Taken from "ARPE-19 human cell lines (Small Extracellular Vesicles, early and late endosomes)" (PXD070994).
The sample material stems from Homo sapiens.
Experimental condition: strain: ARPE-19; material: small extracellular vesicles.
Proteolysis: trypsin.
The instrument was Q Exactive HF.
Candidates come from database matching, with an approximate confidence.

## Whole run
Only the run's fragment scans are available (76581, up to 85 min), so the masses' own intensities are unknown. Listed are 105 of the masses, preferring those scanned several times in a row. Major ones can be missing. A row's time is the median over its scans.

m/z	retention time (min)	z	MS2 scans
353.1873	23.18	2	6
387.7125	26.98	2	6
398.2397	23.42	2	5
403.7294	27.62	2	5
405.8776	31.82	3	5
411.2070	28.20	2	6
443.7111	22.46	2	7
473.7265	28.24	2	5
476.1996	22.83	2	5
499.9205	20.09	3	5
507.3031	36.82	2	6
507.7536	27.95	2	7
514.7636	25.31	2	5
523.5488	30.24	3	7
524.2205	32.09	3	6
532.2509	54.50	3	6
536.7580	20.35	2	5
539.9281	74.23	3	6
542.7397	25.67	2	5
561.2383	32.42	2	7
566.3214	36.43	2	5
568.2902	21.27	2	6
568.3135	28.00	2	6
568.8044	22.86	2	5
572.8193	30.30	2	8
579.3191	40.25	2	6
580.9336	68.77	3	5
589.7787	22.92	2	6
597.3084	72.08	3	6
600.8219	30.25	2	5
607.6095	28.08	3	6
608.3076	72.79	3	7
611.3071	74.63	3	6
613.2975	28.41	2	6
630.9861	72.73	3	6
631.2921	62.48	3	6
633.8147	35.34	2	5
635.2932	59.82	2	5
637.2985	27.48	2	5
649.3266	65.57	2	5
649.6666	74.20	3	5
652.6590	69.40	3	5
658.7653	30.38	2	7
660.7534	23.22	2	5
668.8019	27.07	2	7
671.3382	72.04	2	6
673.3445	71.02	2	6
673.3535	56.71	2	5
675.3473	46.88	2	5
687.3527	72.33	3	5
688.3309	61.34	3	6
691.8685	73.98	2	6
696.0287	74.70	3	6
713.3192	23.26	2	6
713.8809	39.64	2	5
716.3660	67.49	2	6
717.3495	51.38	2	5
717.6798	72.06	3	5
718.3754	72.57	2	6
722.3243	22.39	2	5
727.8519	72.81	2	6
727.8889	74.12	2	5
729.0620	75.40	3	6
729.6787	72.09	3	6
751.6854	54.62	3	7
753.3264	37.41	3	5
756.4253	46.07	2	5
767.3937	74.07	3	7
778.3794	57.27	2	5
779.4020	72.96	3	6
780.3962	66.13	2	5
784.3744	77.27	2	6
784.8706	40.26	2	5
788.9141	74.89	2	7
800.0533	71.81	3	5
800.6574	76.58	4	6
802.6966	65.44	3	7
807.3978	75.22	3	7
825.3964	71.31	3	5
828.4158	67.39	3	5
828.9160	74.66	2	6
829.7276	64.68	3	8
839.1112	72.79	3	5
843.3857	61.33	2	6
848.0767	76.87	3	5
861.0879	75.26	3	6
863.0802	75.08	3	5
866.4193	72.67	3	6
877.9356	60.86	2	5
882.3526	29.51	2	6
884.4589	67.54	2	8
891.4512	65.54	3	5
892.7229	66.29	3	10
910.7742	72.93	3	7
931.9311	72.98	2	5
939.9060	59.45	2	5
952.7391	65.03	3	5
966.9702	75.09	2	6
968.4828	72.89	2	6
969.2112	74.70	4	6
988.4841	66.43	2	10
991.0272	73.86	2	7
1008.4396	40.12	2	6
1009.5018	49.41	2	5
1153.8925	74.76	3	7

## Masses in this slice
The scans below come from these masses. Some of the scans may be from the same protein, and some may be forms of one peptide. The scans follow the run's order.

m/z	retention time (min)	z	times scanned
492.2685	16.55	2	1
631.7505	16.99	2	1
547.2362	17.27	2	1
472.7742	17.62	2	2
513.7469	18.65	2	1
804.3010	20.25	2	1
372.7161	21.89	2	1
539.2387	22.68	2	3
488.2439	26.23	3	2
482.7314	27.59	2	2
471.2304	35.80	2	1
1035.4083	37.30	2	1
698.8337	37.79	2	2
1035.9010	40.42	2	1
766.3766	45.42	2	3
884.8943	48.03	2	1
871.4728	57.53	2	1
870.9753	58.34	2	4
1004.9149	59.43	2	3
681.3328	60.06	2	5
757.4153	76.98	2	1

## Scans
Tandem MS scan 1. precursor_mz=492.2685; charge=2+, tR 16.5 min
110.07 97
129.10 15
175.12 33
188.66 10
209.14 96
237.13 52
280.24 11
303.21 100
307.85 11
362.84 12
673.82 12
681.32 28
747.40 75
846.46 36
Suggested sequence: HVESIDKR - 95%
From: Leucine-rich repeat-containing protein 1 (LRRC1, Q9BTT6)
Fragment annotation: 175.12 y(1) +R; 303.21 y(2) +K; 747.40 y(6); 846.46 y(7) +V; 237.13 b(2) +HV; 681.32 b(6); 209.14 a(2); 110.07 H immonium

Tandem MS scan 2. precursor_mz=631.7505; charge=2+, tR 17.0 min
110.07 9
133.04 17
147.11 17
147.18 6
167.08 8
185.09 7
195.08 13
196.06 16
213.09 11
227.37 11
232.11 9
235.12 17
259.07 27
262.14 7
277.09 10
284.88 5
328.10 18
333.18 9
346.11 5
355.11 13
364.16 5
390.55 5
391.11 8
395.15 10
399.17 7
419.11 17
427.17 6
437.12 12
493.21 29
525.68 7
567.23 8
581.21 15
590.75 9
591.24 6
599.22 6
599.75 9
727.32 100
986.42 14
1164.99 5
Suggested sequence: EM[+15.9949]C[+57.0215]VPHC[+57.0215]ADK - 99%
From: Multiple epidermal growth factor-like domains protein 10 (MEGF10, Q96KG7)
Fragment annotation: 147.11 y(1) +K; 262.14 y(2) +D; 333.18 y(3) +A; 493.21 y(4) +C[+57.0215]; 727.32 y(6) +PH; 364.16 y(6)^2+; 986.42 y(8) +C[+57.0215]V; 567.23 y(9)^2+ +M[+15.9949]; 277.09 b(2) +EM[+15.9949]; 437.12 b(3) +C[+57.0215]; 213.09 b(2)-CH4SO; 259.07 b(2)-H2O; 419.11 b(3)-H2O; 599.75 precursor-CH4SO^2+; 235.12 int PH; 395.15 int PHC[+57.0215]; 581.21 int PHC[+57.0215]AD; 110.07 H immonium; 133.04 C(cam) immonium

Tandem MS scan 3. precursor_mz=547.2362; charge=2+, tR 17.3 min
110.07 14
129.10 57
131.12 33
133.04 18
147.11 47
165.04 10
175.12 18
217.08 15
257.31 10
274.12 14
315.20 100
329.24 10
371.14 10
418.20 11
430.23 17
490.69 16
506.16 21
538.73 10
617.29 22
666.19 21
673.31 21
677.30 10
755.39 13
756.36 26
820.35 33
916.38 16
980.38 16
Suggested sequence: IC[+57.0215]M[+15.9949]NEDPAK - 99%
From: Scaffold protein ILK (ILK, Q13418)
Fragment annotation: 147.11 y(1) +K; 315.20 y(3) +PA; 430.23 y(4) +D; 673.31 y(6) +NE; 820.35 y(7) +M[+15.9949]; 980.38 y(8) +C[+57.0215]; 490.69 y(8)^2+; 274.12 b(2) +IC[+57.0215]; 129.10 y(1)-H2O; 916.38 y(8)-CH4SO; 506.16 int M[+15.9949]NED; 133.04 C(cam) immonium

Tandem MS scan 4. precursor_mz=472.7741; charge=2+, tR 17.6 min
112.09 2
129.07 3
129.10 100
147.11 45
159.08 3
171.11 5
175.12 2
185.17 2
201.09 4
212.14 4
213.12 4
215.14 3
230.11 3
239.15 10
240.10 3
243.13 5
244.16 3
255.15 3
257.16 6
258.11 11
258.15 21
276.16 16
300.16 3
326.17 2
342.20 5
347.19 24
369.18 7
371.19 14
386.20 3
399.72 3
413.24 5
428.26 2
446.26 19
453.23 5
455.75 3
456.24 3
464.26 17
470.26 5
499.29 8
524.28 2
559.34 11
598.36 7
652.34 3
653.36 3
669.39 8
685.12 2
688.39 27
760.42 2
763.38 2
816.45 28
Suggested sequence: KQEIVAEK - 99%
From: Coronin-1C (CORO1C, Q9ULV4)
Fragment annotation: 147.11 y(1) +K; 276.16 y(2) +E; 347.19 y(3) +A; 446.26 y(4) +V; 559.34 y(5) +I; 688.39 y(6) +E; 816.45 y(7) +Q; 257.16 b(2) +KQ; 386.20 b(3) +E; 499.29 b(4) +I; 598.36 b(5) +V; 669.39 b(6) +A; 399.72 b(7)^2+ +E; 129.10 y(1)-H2O; 258.15 y(2)-H2O; 239.15 b(2)-H2O; 369.18 b(3)-NH3; 464.26 precursor-NH3^2+; 171.11 int VA; 201.09 int AE; 215.14 int EI-CO; 230.11 int QE-CO; 243.13 int EI; 258.11 int QE; 300.16 int VAE; 342.20 int EIV; 371.19 int QEI; 413.24 int EIVA; 470.26 int QEIV

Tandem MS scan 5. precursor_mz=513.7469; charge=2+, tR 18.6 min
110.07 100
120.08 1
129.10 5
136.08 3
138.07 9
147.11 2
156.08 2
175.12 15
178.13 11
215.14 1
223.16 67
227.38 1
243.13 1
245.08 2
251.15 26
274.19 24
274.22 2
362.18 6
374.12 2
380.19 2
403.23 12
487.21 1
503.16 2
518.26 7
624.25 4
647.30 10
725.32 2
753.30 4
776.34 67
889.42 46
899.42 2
Suggested sequence: HIEEDEVR - 99%
From: Syntaxin-3 (STX3, Q13277)
Fragment annotation: 175.12 y(1) +R; 274.19 y(2) +V; 403.23 y(3) +E; 518.26 y(4) +D; 647.30 y(5) +E; 776.34 y(6) +E; 889.42 y(7) +I; 251.15 b(2) +HI; 380.19 b(3) +E; 753.30 b(6) +EDE; 362.18 b(3)-H2O; 223.16 a(2); 215.14 int IE-CO; 243.13 int IE; 245.08 int ED; 374.12 int EED; 487.21 int IEED; 503.16 int EEDE; 110.07 H immonium

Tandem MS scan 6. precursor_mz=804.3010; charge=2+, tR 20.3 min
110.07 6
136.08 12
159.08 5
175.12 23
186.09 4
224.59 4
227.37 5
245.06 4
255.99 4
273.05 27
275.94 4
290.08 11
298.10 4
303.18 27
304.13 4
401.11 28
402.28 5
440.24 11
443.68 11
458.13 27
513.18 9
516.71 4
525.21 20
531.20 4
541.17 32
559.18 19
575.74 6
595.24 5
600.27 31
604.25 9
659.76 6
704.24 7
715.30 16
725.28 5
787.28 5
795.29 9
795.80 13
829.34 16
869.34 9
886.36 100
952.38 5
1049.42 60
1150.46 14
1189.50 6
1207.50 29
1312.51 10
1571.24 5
Suggested sequence: C[+39.9949]EQGTYGNDC[+57.0215]HQR - 75%
From: Multiple epidermal growth factor-like domains protein 10 (MEGF10, Q96KG7), if the peptide is right
Fragment annotation: 175.12 y(1) +R; 303.18 y(2) +Q; 440.24 y(3) +H; 600.27 y(4) +C[+57.0215]; 715.30 y(5) +D; 829.34 y(6) +N; 886.36 y(7) +G; 443.68 y(7)^2+; 1049.42 y(8) +Y; 525.21 y(8)^2+; 1150.46 y(9) +T; 575.74 y(9)^2+; 1207.50 y(10) +G; 604.25 y(10)^2+; 273.05 b(2) +C[+39.9949]E; 401.11 b(3) +Q; 458.13 b(4) +G; 559.18 b(5) +T; 869.34 y(7)-NH3; 516.71 y(8)-NH3^2+; 1189.50 y(10)-H2O; 595.24 y(10)-H2O^2+; 659.76 y(11)-NH3^2+; 541.17 b(5)-H2O; 704.24 b(6)-H2O; 245.06 a(2); 795.29 precursor-H2O^2+; 795.80 precursor-NH3^2+; 159.08 int GT; 186.09 int QG; 110.07 H immonium; 136.08 Y immonium

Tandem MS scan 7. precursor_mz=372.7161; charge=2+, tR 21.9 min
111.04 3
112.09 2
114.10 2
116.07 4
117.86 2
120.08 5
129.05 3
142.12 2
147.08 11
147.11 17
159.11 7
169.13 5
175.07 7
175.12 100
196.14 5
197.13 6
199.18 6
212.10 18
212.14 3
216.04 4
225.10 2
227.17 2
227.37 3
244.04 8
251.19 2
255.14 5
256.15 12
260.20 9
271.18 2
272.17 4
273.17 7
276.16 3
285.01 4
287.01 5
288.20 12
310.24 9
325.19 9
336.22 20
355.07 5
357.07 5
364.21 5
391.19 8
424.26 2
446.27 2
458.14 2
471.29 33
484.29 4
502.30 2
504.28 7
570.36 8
Suggested sequence: SSVPNIK - 40%; SSVPNLK - 40%
Leucine and isoleucine cannot be told apart here.
From: Claudin-12 (CLDN12, P56749) (or a close relative), if the peptide is right
Fragment annotation, assuming the first: 147.11 y(1) +K; 260.20 y(2) +I; 471.29 y(4) +PN; 570.36 y(5) +V; 175.07 b(2) +SS; 147.08 a(2); 325.19 int PNI; 424.26 int VPNI

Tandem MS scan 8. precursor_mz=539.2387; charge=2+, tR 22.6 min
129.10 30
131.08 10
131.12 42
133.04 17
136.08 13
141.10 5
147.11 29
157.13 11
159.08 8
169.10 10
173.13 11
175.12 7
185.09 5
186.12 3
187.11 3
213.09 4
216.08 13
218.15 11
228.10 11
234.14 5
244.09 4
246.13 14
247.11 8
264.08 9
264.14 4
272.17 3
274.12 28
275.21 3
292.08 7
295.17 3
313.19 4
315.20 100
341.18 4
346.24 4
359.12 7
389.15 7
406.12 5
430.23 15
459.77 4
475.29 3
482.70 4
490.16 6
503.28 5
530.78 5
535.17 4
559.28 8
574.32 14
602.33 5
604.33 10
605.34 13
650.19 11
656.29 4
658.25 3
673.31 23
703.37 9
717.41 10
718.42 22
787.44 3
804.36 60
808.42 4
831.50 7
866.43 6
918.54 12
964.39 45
Compared with scan 3, the neutral mass is about 16.00 Da lighter. Recurring here: that scan's b(2), y(1), y(3) and y(4). Moved by the same mass, divided by the ion's charge: that scan's y(7) to 804.36, y(8) to 964.39, y(8)^2+ to 482.70.
Suggested sequence: IC[+57.0215]MNEDPAK - 99%
From: Scaffold protein ILK (ILK, Q13418)
Fragment annotation: 147.11 y(1) +K; 218.15 y(2) +A; 315.20 y(3) +P; 430.23 y(4) +D; 559.28 y(5) +E; 804.36 y(7) +MN; 964.39 y(8) +C[+57.0215]; 482.70 y(8)^2+; 274.12 b(2) +IC[+57.0215]; 129.10 y(1)-H2O; 656.29 y(6)-NH3; 246.13 a(2); 141.10 int PA-CO; 169.10 int PA; 185.09 int DP-CO; 213.09 int DP; 244.09 int NE; 264.08 int C[+57.0215]M-CO; 292.08 int C[+57.0215]M; 359.12 int NED; 406.12 int C[+57.0215]MN; 490.16 int MNED; 535.17 int C[+57.0215]MNE; 133.04 C(cam) immonium

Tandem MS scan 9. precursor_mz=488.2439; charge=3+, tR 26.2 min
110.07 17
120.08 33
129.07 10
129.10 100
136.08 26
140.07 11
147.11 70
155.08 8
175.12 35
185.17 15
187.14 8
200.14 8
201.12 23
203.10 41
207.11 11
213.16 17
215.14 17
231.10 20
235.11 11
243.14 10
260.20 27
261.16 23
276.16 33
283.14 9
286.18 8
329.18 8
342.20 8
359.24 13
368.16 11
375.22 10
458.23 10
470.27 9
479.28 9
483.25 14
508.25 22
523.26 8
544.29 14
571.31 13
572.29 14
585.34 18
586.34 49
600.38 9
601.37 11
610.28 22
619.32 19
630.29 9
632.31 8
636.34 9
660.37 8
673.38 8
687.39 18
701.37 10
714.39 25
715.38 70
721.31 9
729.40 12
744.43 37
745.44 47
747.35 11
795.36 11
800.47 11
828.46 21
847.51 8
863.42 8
Suggested sequence: AKEELPGQSFDNK - 99%
From: Isoform 3 of Chordin-like protein 1 (CHRDL1, Q9BU40-4) (or a close relative)
Fragment annotation: 147.11 y(1) +K; 261.16 y(2) +N; 610.28 y(5) +SFD; 795.36 y(7) +GQ; 200.14 b(2) +AK; 329.18 b(3) +E; 458.23 b(4) +E; 571.31 b(5) +L; 129.10 y(1)-H2O; 721.31 y(6)-NH3; 120.08 F immonium

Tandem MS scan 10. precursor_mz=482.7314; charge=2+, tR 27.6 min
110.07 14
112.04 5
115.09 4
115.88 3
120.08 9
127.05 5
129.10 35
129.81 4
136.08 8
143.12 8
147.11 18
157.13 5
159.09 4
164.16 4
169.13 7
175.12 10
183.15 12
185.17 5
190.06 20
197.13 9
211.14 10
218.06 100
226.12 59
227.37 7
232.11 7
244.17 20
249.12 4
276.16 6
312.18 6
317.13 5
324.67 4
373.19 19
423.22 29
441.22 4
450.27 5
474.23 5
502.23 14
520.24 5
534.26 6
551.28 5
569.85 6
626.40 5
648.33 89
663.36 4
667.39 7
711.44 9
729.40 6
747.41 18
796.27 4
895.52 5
Suggested sequence: GC[+57.0215]VPQFEK - 99%
From: Tetraspanin-5 (TSPAN5, P62079)
Fragment annotation: 147.11 y(1) +K; 276.16 y(2) +E; 423.22 y(3) +F; 551.28 y(4) +Q; 648.33 y(5) +P; 324.67 y(5)^2+; 747.41 y(6) +V; 218.06 b(2) +GC[+57.0215]; 317.13 b(3) +V; 129.10 y(1)-H2O; 534.26 y(4)-NH3; 190.06 a(2); 169.13 int VP-CO; 197.13 int VP; 226.12 int PQ; 373.19 int PQF; 502.23 int PQFE; 120.08 F immonium

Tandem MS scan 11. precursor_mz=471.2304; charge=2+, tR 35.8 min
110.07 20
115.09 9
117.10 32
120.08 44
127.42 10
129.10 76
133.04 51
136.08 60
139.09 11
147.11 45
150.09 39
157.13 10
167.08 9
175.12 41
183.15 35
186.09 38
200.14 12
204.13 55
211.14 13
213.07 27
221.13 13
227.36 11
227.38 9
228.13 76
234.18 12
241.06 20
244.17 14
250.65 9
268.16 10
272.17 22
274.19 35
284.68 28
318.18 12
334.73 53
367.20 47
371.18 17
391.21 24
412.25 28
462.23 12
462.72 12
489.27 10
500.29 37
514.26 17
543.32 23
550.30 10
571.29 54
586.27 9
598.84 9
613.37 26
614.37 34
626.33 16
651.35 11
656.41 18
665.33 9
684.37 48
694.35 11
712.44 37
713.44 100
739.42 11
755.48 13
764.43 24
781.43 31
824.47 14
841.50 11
Suggested sequence: C[+57.0215]PLGFYGK - 99%
From: Multiple epidermal growth factor-like domains protein 10 (MEGF10, Q96KG7)
Fragment annotation: 147.11 y(1) +K; 204.13 y(2) +G; 367.20 y(3) +Y; 514.26 y(4) +F; 571.29 y(5) +G; 684.37 y(6) +L; 781.43 y(7) +P; 391.21 y(7)^2+; 371.18 b(3) +C[+57.0215]PL; 129.10 y(1)-H2O; 133.04 a(1); 462.23 precursor-H2O^2+; 268.16 int PLG; 120.08 F immonium; 136.08 Y immonium; 462.72 precursor-H2O^2+ isotope

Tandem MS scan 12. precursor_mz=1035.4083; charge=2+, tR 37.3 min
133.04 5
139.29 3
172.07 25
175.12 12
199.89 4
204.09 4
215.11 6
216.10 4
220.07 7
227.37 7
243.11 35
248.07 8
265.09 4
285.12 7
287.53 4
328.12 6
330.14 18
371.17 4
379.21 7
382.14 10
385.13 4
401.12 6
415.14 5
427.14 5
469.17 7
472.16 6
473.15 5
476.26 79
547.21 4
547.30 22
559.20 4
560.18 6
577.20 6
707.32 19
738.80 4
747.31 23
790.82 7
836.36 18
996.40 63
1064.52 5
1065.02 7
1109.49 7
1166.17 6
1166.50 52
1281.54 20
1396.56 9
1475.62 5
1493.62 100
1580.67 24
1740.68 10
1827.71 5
Suggested sequence: NGASC[+57.0215]SPDDGIC[+57.0215]EC[+57.0215]APGFR - 99%
From: Multiple epidermal growth factor-like domains protein 10 (MEGF10, Q96KG7)
Fragment annotation: 175.12 y(1) +R; 379.21 y(3) +GF; 476.26 y(4) +P; 547.30 y(5) +A; 707.32 y(6) +C[+57.0215]; 836.36 y(7) +E; 996.40 y(8) +C[+57.0215]; 1109.49 y(9) +I; 1166.50 y(10) +G; 1281.54 y(11) +D; 1396.56 y(12) +D; 1493.62 y(13) +P; 747.31 y(13)^2+; 790.82 y(14)^2+ +S; 1740.68 y(15) +C[+57.0215]; 1827.71 y(16) +S; 172.07 b(2) +NG; 243.11 b(3) +A; 330.14 b(4) +S; 577.20 b(6) +C[+57.0215]S; 1475.62 y(13)-H2O; 738.80 y(13)-NH3^2+; 472.16 b(5)-H2O; 473.15 b(5)-NH3; 559.20 b(6)-H2O; 560.18 b(6)-NH3; 215.11 a(3); 216.10 int GAS; 220.07 int SC[+57.0215]-CO; 248.07 int SC[+57.0215]; 328.12 int PDD; 385.13 int PDDG; 415.14 int SPDD; 133.04 C(cam) immonium

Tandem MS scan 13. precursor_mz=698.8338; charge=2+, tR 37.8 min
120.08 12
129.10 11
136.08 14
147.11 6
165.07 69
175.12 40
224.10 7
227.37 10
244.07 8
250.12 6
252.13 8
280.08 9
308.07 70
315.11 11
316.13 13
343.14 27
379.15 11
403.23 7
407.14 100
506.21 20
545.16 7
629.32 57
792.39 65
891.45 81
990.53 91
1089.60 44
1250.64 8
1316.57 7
Suggested sequence: M[+15.9949]C[+57.0215]VVVYPEVER - 99%
From: Large neutral amino acids transporter small subunit 2 (SLC7A8, Q9UHI5)
Fragment annotation: 175.12 y(1) +R; 403.23 y(3) +VE; 629.32 y(5) +PE; 792.39 y(6) +Y; 891.45 y(7) +V; 990.53 y(8) +V; 1089.60 y(9) +V; 308.07 b(2) +M[+15.9949]C[+57.0215]; 407.14 b(3) +V; 506.21 b(4) +V; 244.07 b(2)-CH4SO; 343.14 b(3)-CH4SO; 280.08 a(2); 379.15 a(3); 136.08 Y immonium

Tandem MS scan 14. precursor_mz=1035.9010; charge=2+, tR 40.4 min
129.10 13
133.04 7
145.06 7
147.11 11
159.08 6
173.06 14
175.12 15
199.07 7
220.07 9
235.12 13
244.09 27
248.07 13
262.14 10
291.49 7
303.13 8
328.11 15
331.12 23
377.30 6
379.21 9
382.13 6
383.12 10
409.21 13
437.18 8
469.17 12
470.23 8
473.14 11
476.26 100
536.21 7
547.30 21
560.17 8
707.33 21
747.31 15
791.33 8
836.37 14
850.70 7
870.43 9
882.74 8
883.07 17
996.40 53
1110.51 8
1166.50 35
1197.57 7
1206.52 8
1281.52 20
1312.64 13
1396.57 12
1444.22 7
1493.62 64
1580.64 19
Compared with scan 12, the neutral mass is about 0.99 Da heavier. The peaks in common include scan 12's y(6), y(7), y(8), y(10), y(11), y(12), y(13) and y(13)^2+. Shifted by that mass: scan 12's b(2) to 173.06, b(3) to 244.09, b(4) to 331.12.
Suggested sequence: N[+0.9840]GASC[+57.0215]SPDDGIC[+57.0215]EC[+57.0215]APGFR - 98%
From: Multiple epidermal growth factor-like domains protein 10 (MEGF10, Q96KG7)
Fragment annotation: 175.12 y(1) +R; 379.21 y(3) +GF; 476.26 y(4) +P; 547.30 y(5) +A; 707.33 y(6) +C[+57.0215]; 836.37 y(7) +E; 996.40 y(8) +C[+57.0215]; 1166.50 y(10) +GI; 1281.52 y(11) +D; 1396.57 y(12) +D; 1493.62 y(13) +P; 747.31 y(13)^2+; 1580.64 y(14) +S; 173.06 b(2) +N[+0.9840]G; 244.09 b(3) +A; 331.12 b(4) +S; 473.14 b(5)-H2O; 560.17 b(6)-H2O; 145.06 a(2); 303.13 a(4); 159.08 int AS; 220.07 int SC[+57.0215]-CO; 248.07 int SC[+57.0215]; 328.11 int PDD; 133.04 C(cam) immonium

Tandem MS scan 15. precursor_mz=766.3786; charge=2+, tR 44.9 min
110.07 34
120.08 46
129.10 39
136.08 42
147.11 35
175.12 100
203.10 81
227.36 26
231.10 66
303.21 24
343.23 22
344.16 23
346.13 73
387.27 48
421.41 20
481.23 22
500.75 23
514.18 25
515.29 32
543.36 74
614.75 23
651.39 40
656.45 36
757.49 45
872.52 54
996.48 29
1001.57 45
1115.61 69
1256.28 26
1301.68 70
Suggested sequence: TEDANEDTIGVLVR - 90%
From: Tumor necrosis factor receptor superfamily member 19L (RELT, Q969Z4)
Fragment annotation: 175.12 y(1) +R; 387.27 y(3) +LV; 543.36 y(5) +GV; 656.45 y(6) +I; 757.49 y(7) +T; 872.52 y(8) +D; 1001.57 y(9) +E; 1115.61 y(10) +N; 1301.68 y(12) +DA; 231.10 b(2) +TE; 346.13 b(3) +D; 514.18 b(5)-NH3; 203.10 a(2)

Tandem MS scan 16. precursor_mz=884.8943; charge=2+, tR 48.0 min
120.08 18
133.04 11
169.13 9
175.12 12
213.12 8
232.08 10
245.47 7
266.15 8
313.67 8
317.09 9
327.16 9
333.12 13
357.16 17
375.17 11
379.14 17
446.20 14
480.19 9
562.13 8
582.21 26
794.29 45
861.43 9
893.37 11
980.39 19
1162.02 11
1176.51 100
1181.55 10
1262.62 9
Suggested sequence: LTC[+57.0215]AFPVSVPDSC[+57.0215]C[+57.0215]R - 99%
From: Isoform 3 of Chordin-like protein 1 (CHRDL1, Q9BU40-4) (or a close relative)
Fragment annotation: 175.12 y(1) +R; 582.21 y(4) +SC[+57.0215]C[+57.0215]; 794.29 y(6) +PD; 893.37 y(7) +V; 980.39 y(8) +S; 1176.51 y(10) +PV; 375.17 b(3) +LTC[+57.0215]; 446.20 b(4) +A; 357.16 b(3)-H2O; 232.08 int C[+57.0215]A; 333.12 int TC[+57.0215]A; 379.14 int C[+57.0215]AF; 480.19 int TC[+57.0215]AF; 120.08 F immonium; 133.04 C(cam) immonium

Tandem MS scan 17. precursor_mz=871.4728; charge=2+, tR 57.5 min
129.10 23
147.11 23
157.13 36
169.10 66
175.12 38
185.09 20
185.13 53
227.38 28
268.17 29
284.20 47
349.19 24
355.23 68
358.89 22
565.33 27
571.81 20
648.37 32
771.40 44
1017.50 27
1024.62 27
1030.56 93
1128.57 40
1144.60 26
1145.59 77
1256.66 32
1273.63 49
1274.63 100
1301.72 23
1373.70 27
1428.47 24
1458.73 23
Suggested sequence: AIVAIEN[+0.9840]PADVSVISSR - 95%
From: Small ribosomal subunit protein uS2B (RPSA2, A0A8I5KQE6) (or a close relative)
Fragment annotation: 175.12 y(1) +R; 349.19 y(3) +SS; 648.37 y(6) +SVI; 1030.56 y(10); 1145.59 y(11) +N[+0.9840]; 1274.63 y(12) +E; 1458.73 y(14) +AI; 185.13 b(2) +AI; 284.20 b(3) +V; 355.23 b(4) +A; 1128.57 y(11)-NH3; 157.13 a(2); 169.10 int PA

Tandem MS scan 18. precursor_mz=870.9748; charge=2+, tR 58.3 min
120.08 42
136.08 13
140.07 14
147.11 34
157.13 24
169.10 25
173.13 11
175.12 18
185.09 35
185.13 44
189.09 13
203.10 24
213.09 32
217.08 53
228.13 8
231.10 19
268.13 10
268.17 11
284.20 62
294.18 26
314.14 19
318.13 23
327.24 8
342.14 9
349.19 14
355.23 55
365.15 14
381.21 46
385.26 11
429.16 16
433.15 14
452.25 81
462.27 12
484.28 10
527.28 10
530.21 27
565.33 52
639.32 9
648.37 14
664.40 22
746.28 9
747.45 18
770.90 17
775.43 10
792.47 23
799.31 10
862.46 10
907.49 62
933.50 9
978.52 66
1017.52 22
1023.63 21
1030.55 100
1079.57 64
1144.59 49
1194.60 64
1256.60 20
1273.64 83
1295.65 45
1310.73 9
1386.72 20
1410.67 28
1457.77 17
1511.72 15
Against scan 17, this peptide measures about 1.00 Da lighter. Shared peaks include that scan's b(2), b(3), b(4), y(1), y(3), y(6) and y(10). Shifted by that mass: scan 17's y(11) to 1144.59, y(12) to 1273.64.
Suggested sequence: AIVAIENPADVSVISSR - 99%
From: Small ribosomal subunit protein uS2B (RPSA2, A0A8I5KQE6) (or a close relative)
Fragment annotation: 175.12 y(1) +R; 349.19 y(3) +SS; 462.27 y(4) +I; 648.37 y(6) +SV; 862.46 y(8) +DV; 933.50 y(9) +A; 1030.55 y(10) +P; 1144.59 y(11) +N; 1273.64 y(12) +E; 1386.72 y(13) +I; 1457.77 y(14) +A; 185.13 b(2) +AI; 284.20 b(3) +V; 355.23 b(4) +A; 1256.60 y(12)-NH3; 157.13 a(2); 327.24 a(4)
Looks chimeric with: ETTDTDTADQVIASFK (2+), giving 147.11 y(1); 231.10 b(2); 294.18 y(2); 381.21 y(3); 452.25 y(4); 565.33 y(5); 664.40 y(6); 907.49 y(8); 978.52 y(9); 1079.57 y(10); 1194.60 y(11); 1295.65 y(12); 1410.67 y(13); 1511.72 y(14)

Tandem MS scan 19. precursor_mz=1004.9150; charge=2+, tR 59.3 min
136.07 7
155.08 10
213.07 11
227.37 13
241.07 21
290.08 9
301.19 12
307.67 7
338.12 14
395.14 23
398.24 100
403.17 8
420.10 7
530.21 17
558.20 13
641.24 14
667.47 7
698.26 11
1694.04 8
Suggested sequence: C[+39.9949]PPGYTGAFC[+57.0215]EDLC[+57.0215]PPGK - 40%
From: Multiple epidermal growth factor-like domains protein 10 (MEGF10, Q96KG7), if the peptide is right
Fragment annotation: 301.19 y(3) +PGK; 398.24 y(4) +P; 241.07 b(2) +C[+39.9949]P; 338.12 b(3) +P; 395.14 b(4) +G; 558.20 b(5) +Y; 641.24 b(6)-H2O; 698.26 b(7)-H2O; 213.07 a(2); 530.21 a(5); 155.08 int PG; 290.08 int C[+57.0215]E; 136.07 Y immonium

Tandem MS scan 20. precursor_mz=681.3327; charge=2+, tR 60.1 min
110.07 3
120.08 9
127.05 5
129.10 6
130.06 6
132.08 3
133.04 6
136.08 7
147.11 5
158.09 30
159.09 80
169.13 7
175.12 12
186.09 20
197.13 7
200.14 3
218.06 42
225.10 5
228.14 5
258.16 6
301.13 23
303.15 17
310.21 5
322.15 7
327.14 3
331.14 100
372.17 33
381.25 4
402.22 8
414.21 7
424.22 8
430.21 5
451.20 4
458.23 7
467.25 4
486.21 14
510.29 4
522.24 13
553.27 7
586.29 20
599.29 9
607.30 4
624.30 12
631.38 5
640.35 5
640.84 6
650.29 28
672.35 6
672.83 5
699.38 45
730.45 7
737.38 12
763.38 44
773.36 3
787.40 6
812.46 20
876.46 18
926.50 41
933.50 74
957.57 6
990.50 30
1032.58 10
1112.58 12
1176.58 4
Suggested sequence: NAWNIIQAEM[+15.9949]R - 99%
From: Tetraspanin-9 (TSPAN9, O75954)
Fragment annotation: 175.12 y(1) +R; 322.15 y(2) +M[+15.9949]; 451.20 y(3) +E; 522.24 y(4) +A; 650.29 y(5) +Q; 763.38 y(6) +I; 876.46 y(7) +I; 990.50 y(8) +N; 1176.58 y(9) +W; 186.09 b(2) +NA; 372.17 b(3) +W; 486.21 b(4) +N; 599.29 b(5) +I; 258.16 y(2)-CH4SO; 458.23 y(4)-CH4SO; 586.29 y(5)-CH4SO; 699.38 y(6)-CH4SO; 812.46 y(7)-CH4SO; 926.50 y(8)-CH4SO; 1112.58 y(9)-CH4SO; 158.09 a(2); 414.21 int WNI; 159.09 W immonium

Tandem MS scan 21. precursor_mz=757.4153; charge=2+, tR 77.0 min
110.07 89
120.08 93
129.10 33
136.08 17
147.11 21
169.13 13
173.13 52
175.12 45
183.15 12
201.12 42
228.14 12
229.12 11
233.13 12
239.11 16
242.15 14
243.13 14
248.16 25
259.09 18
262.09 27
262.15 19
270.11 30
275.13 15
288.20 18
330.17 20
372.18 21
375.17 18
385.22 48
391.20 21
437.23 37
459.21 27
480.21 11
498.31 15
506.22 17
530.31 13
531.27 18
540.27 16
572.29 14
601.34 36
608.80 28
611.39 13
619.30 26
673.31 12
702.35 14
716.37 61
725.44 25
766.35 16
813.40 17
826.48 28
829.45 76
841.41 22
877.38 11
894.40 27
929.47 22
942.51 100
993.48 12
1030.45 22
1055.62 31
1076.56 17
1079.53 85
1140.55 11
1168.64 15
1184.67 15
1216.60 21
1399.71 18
Suggested sequence: SLEELLLDANQLR - 99%
From: Leucine-rich repeat-containing protein 1 (LRRC1, Q9BTT6) (or a close relative)
Fragment annotation: 175.12 y(1) +R; 288.20 y(2) +L; 530.31 y(4) +NQ; 601.34 y(5) +A; 716.37 y(6) +D; 829.45 y(7) +L; 1055.62 y(9) +LL; 1184.67 y(10) +E; 201.12 b(2) +SL; 330.17 b(3) +E; 459.21 b(4) +E; 572.29 b(5) +L; 173.13 a(2); 372.18 int LEE
Looks chimeric with: DGPLNM[+15.9949]ILDDGGDLTNLIHTK (3+), giving 147.11 y(1); 248.16 y(2); 270.11 b(3); 385.22 y(3); 611.39 y(5); 725.44 y(6); 826.48 y(7); 1168.64 y(11)

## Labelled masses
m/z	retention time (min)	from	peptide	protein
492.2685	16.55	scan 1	HVESIDKR	LRRC1
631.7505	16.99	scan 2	EM[+15.9949]C[+57.0215]VPHC[+57.0215]ADK	MEGF10
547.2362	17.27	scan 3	IC[+57.0215]M[+15.9949]NEDPAK	ILK
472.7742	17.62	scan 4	KQEIVAEK	CORO1C
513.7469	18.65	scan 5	HIEEDEVR	STX3
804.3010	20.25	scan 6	C[+39.9949]EQGTYGNDC[+57.0215]HQR (uncertain)	MEGF10, if the peptide is right
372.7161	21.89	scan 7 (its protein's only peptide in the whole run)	SSVPNIK (only a guess)	CLDN12 (or a close relative), if the peptide is right (rests on one peptide)
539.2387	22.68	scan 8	IC[+57.0215]MNEDPAK	ILK
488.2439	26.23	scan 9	AKEELPGQSFDNK	CHRDL1 (or a close relative)
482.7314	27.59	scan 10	GC[+57.0215]VPQFEK	TSPAN5
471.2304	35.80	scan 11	C[+57.0215]PLGFYGK	MEGF10
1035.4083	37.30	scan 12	NGASC[+57.0215]SPDDGIC[+57.0215]EC[+57.0215]APGFR	MEGF10
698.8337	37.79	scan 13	M[+15.9949]C[+57.0215]VVVYPEVER	SLC7A8
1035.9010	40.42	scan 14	N[+0.9840]GASC[+57.0215]SPDDGIC[+57.0215]EC[+57.0215]APGFR	MEGF10
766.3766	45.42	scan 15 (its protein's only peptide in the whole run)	TEDANEDTIGVLVR	RELT (rests on one peptide)
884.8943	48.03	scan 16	LTC[+57.0215]AFPVSVPDSC[+57.0215]C[+57.0215]R	CHRDL1 (or a close relative)
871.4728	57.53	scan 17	AIVAIEN[+0.9840]PADVSVISSR	RPSA2 (or a close relative)
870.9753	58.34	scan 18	AIVAIENPADVSVISSR	RPSA2 (or a close relative)
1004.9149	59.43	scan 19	C[+39.9949]PPGYTGAFC[+57.0215]EDLC[+57.0215]PPGK (only a guess)	MEGF10, if the peptide is right
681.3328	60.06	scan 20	NAWNIIQAEM[+15.9949]R	TSPAN9
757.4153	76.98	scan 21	SLEELLLDANQLR	LRRC1 (or a close relative)

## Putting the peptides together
- Scans 1 and 21: 2 peptides of Leucine-rich repeat-containing protein 1 (LRRC1, Q9BTT6). These scans cover residues 13-20 and 37-49 of its 524 residues. 1 of the peptides could also come from a close relative.
- Scans 2, 11, 12 and 14: 3 peptides of Multiple epidermal growth factor-like domains protein 10 (MEGF10, Q96KG7). These scans cover residues 103-112, 589-607 and 746-753 of its 1140 residues. Scans 6 and 19 may belong here too.
- Scans 9 and 16: 2 peptides of Isoform 3 of Chordin-like protein 1 (CHRDL1, Q9BU40-4). These scans cover residues 163-177 and 328-340 of its 458 residues. Each could also come from a close relative.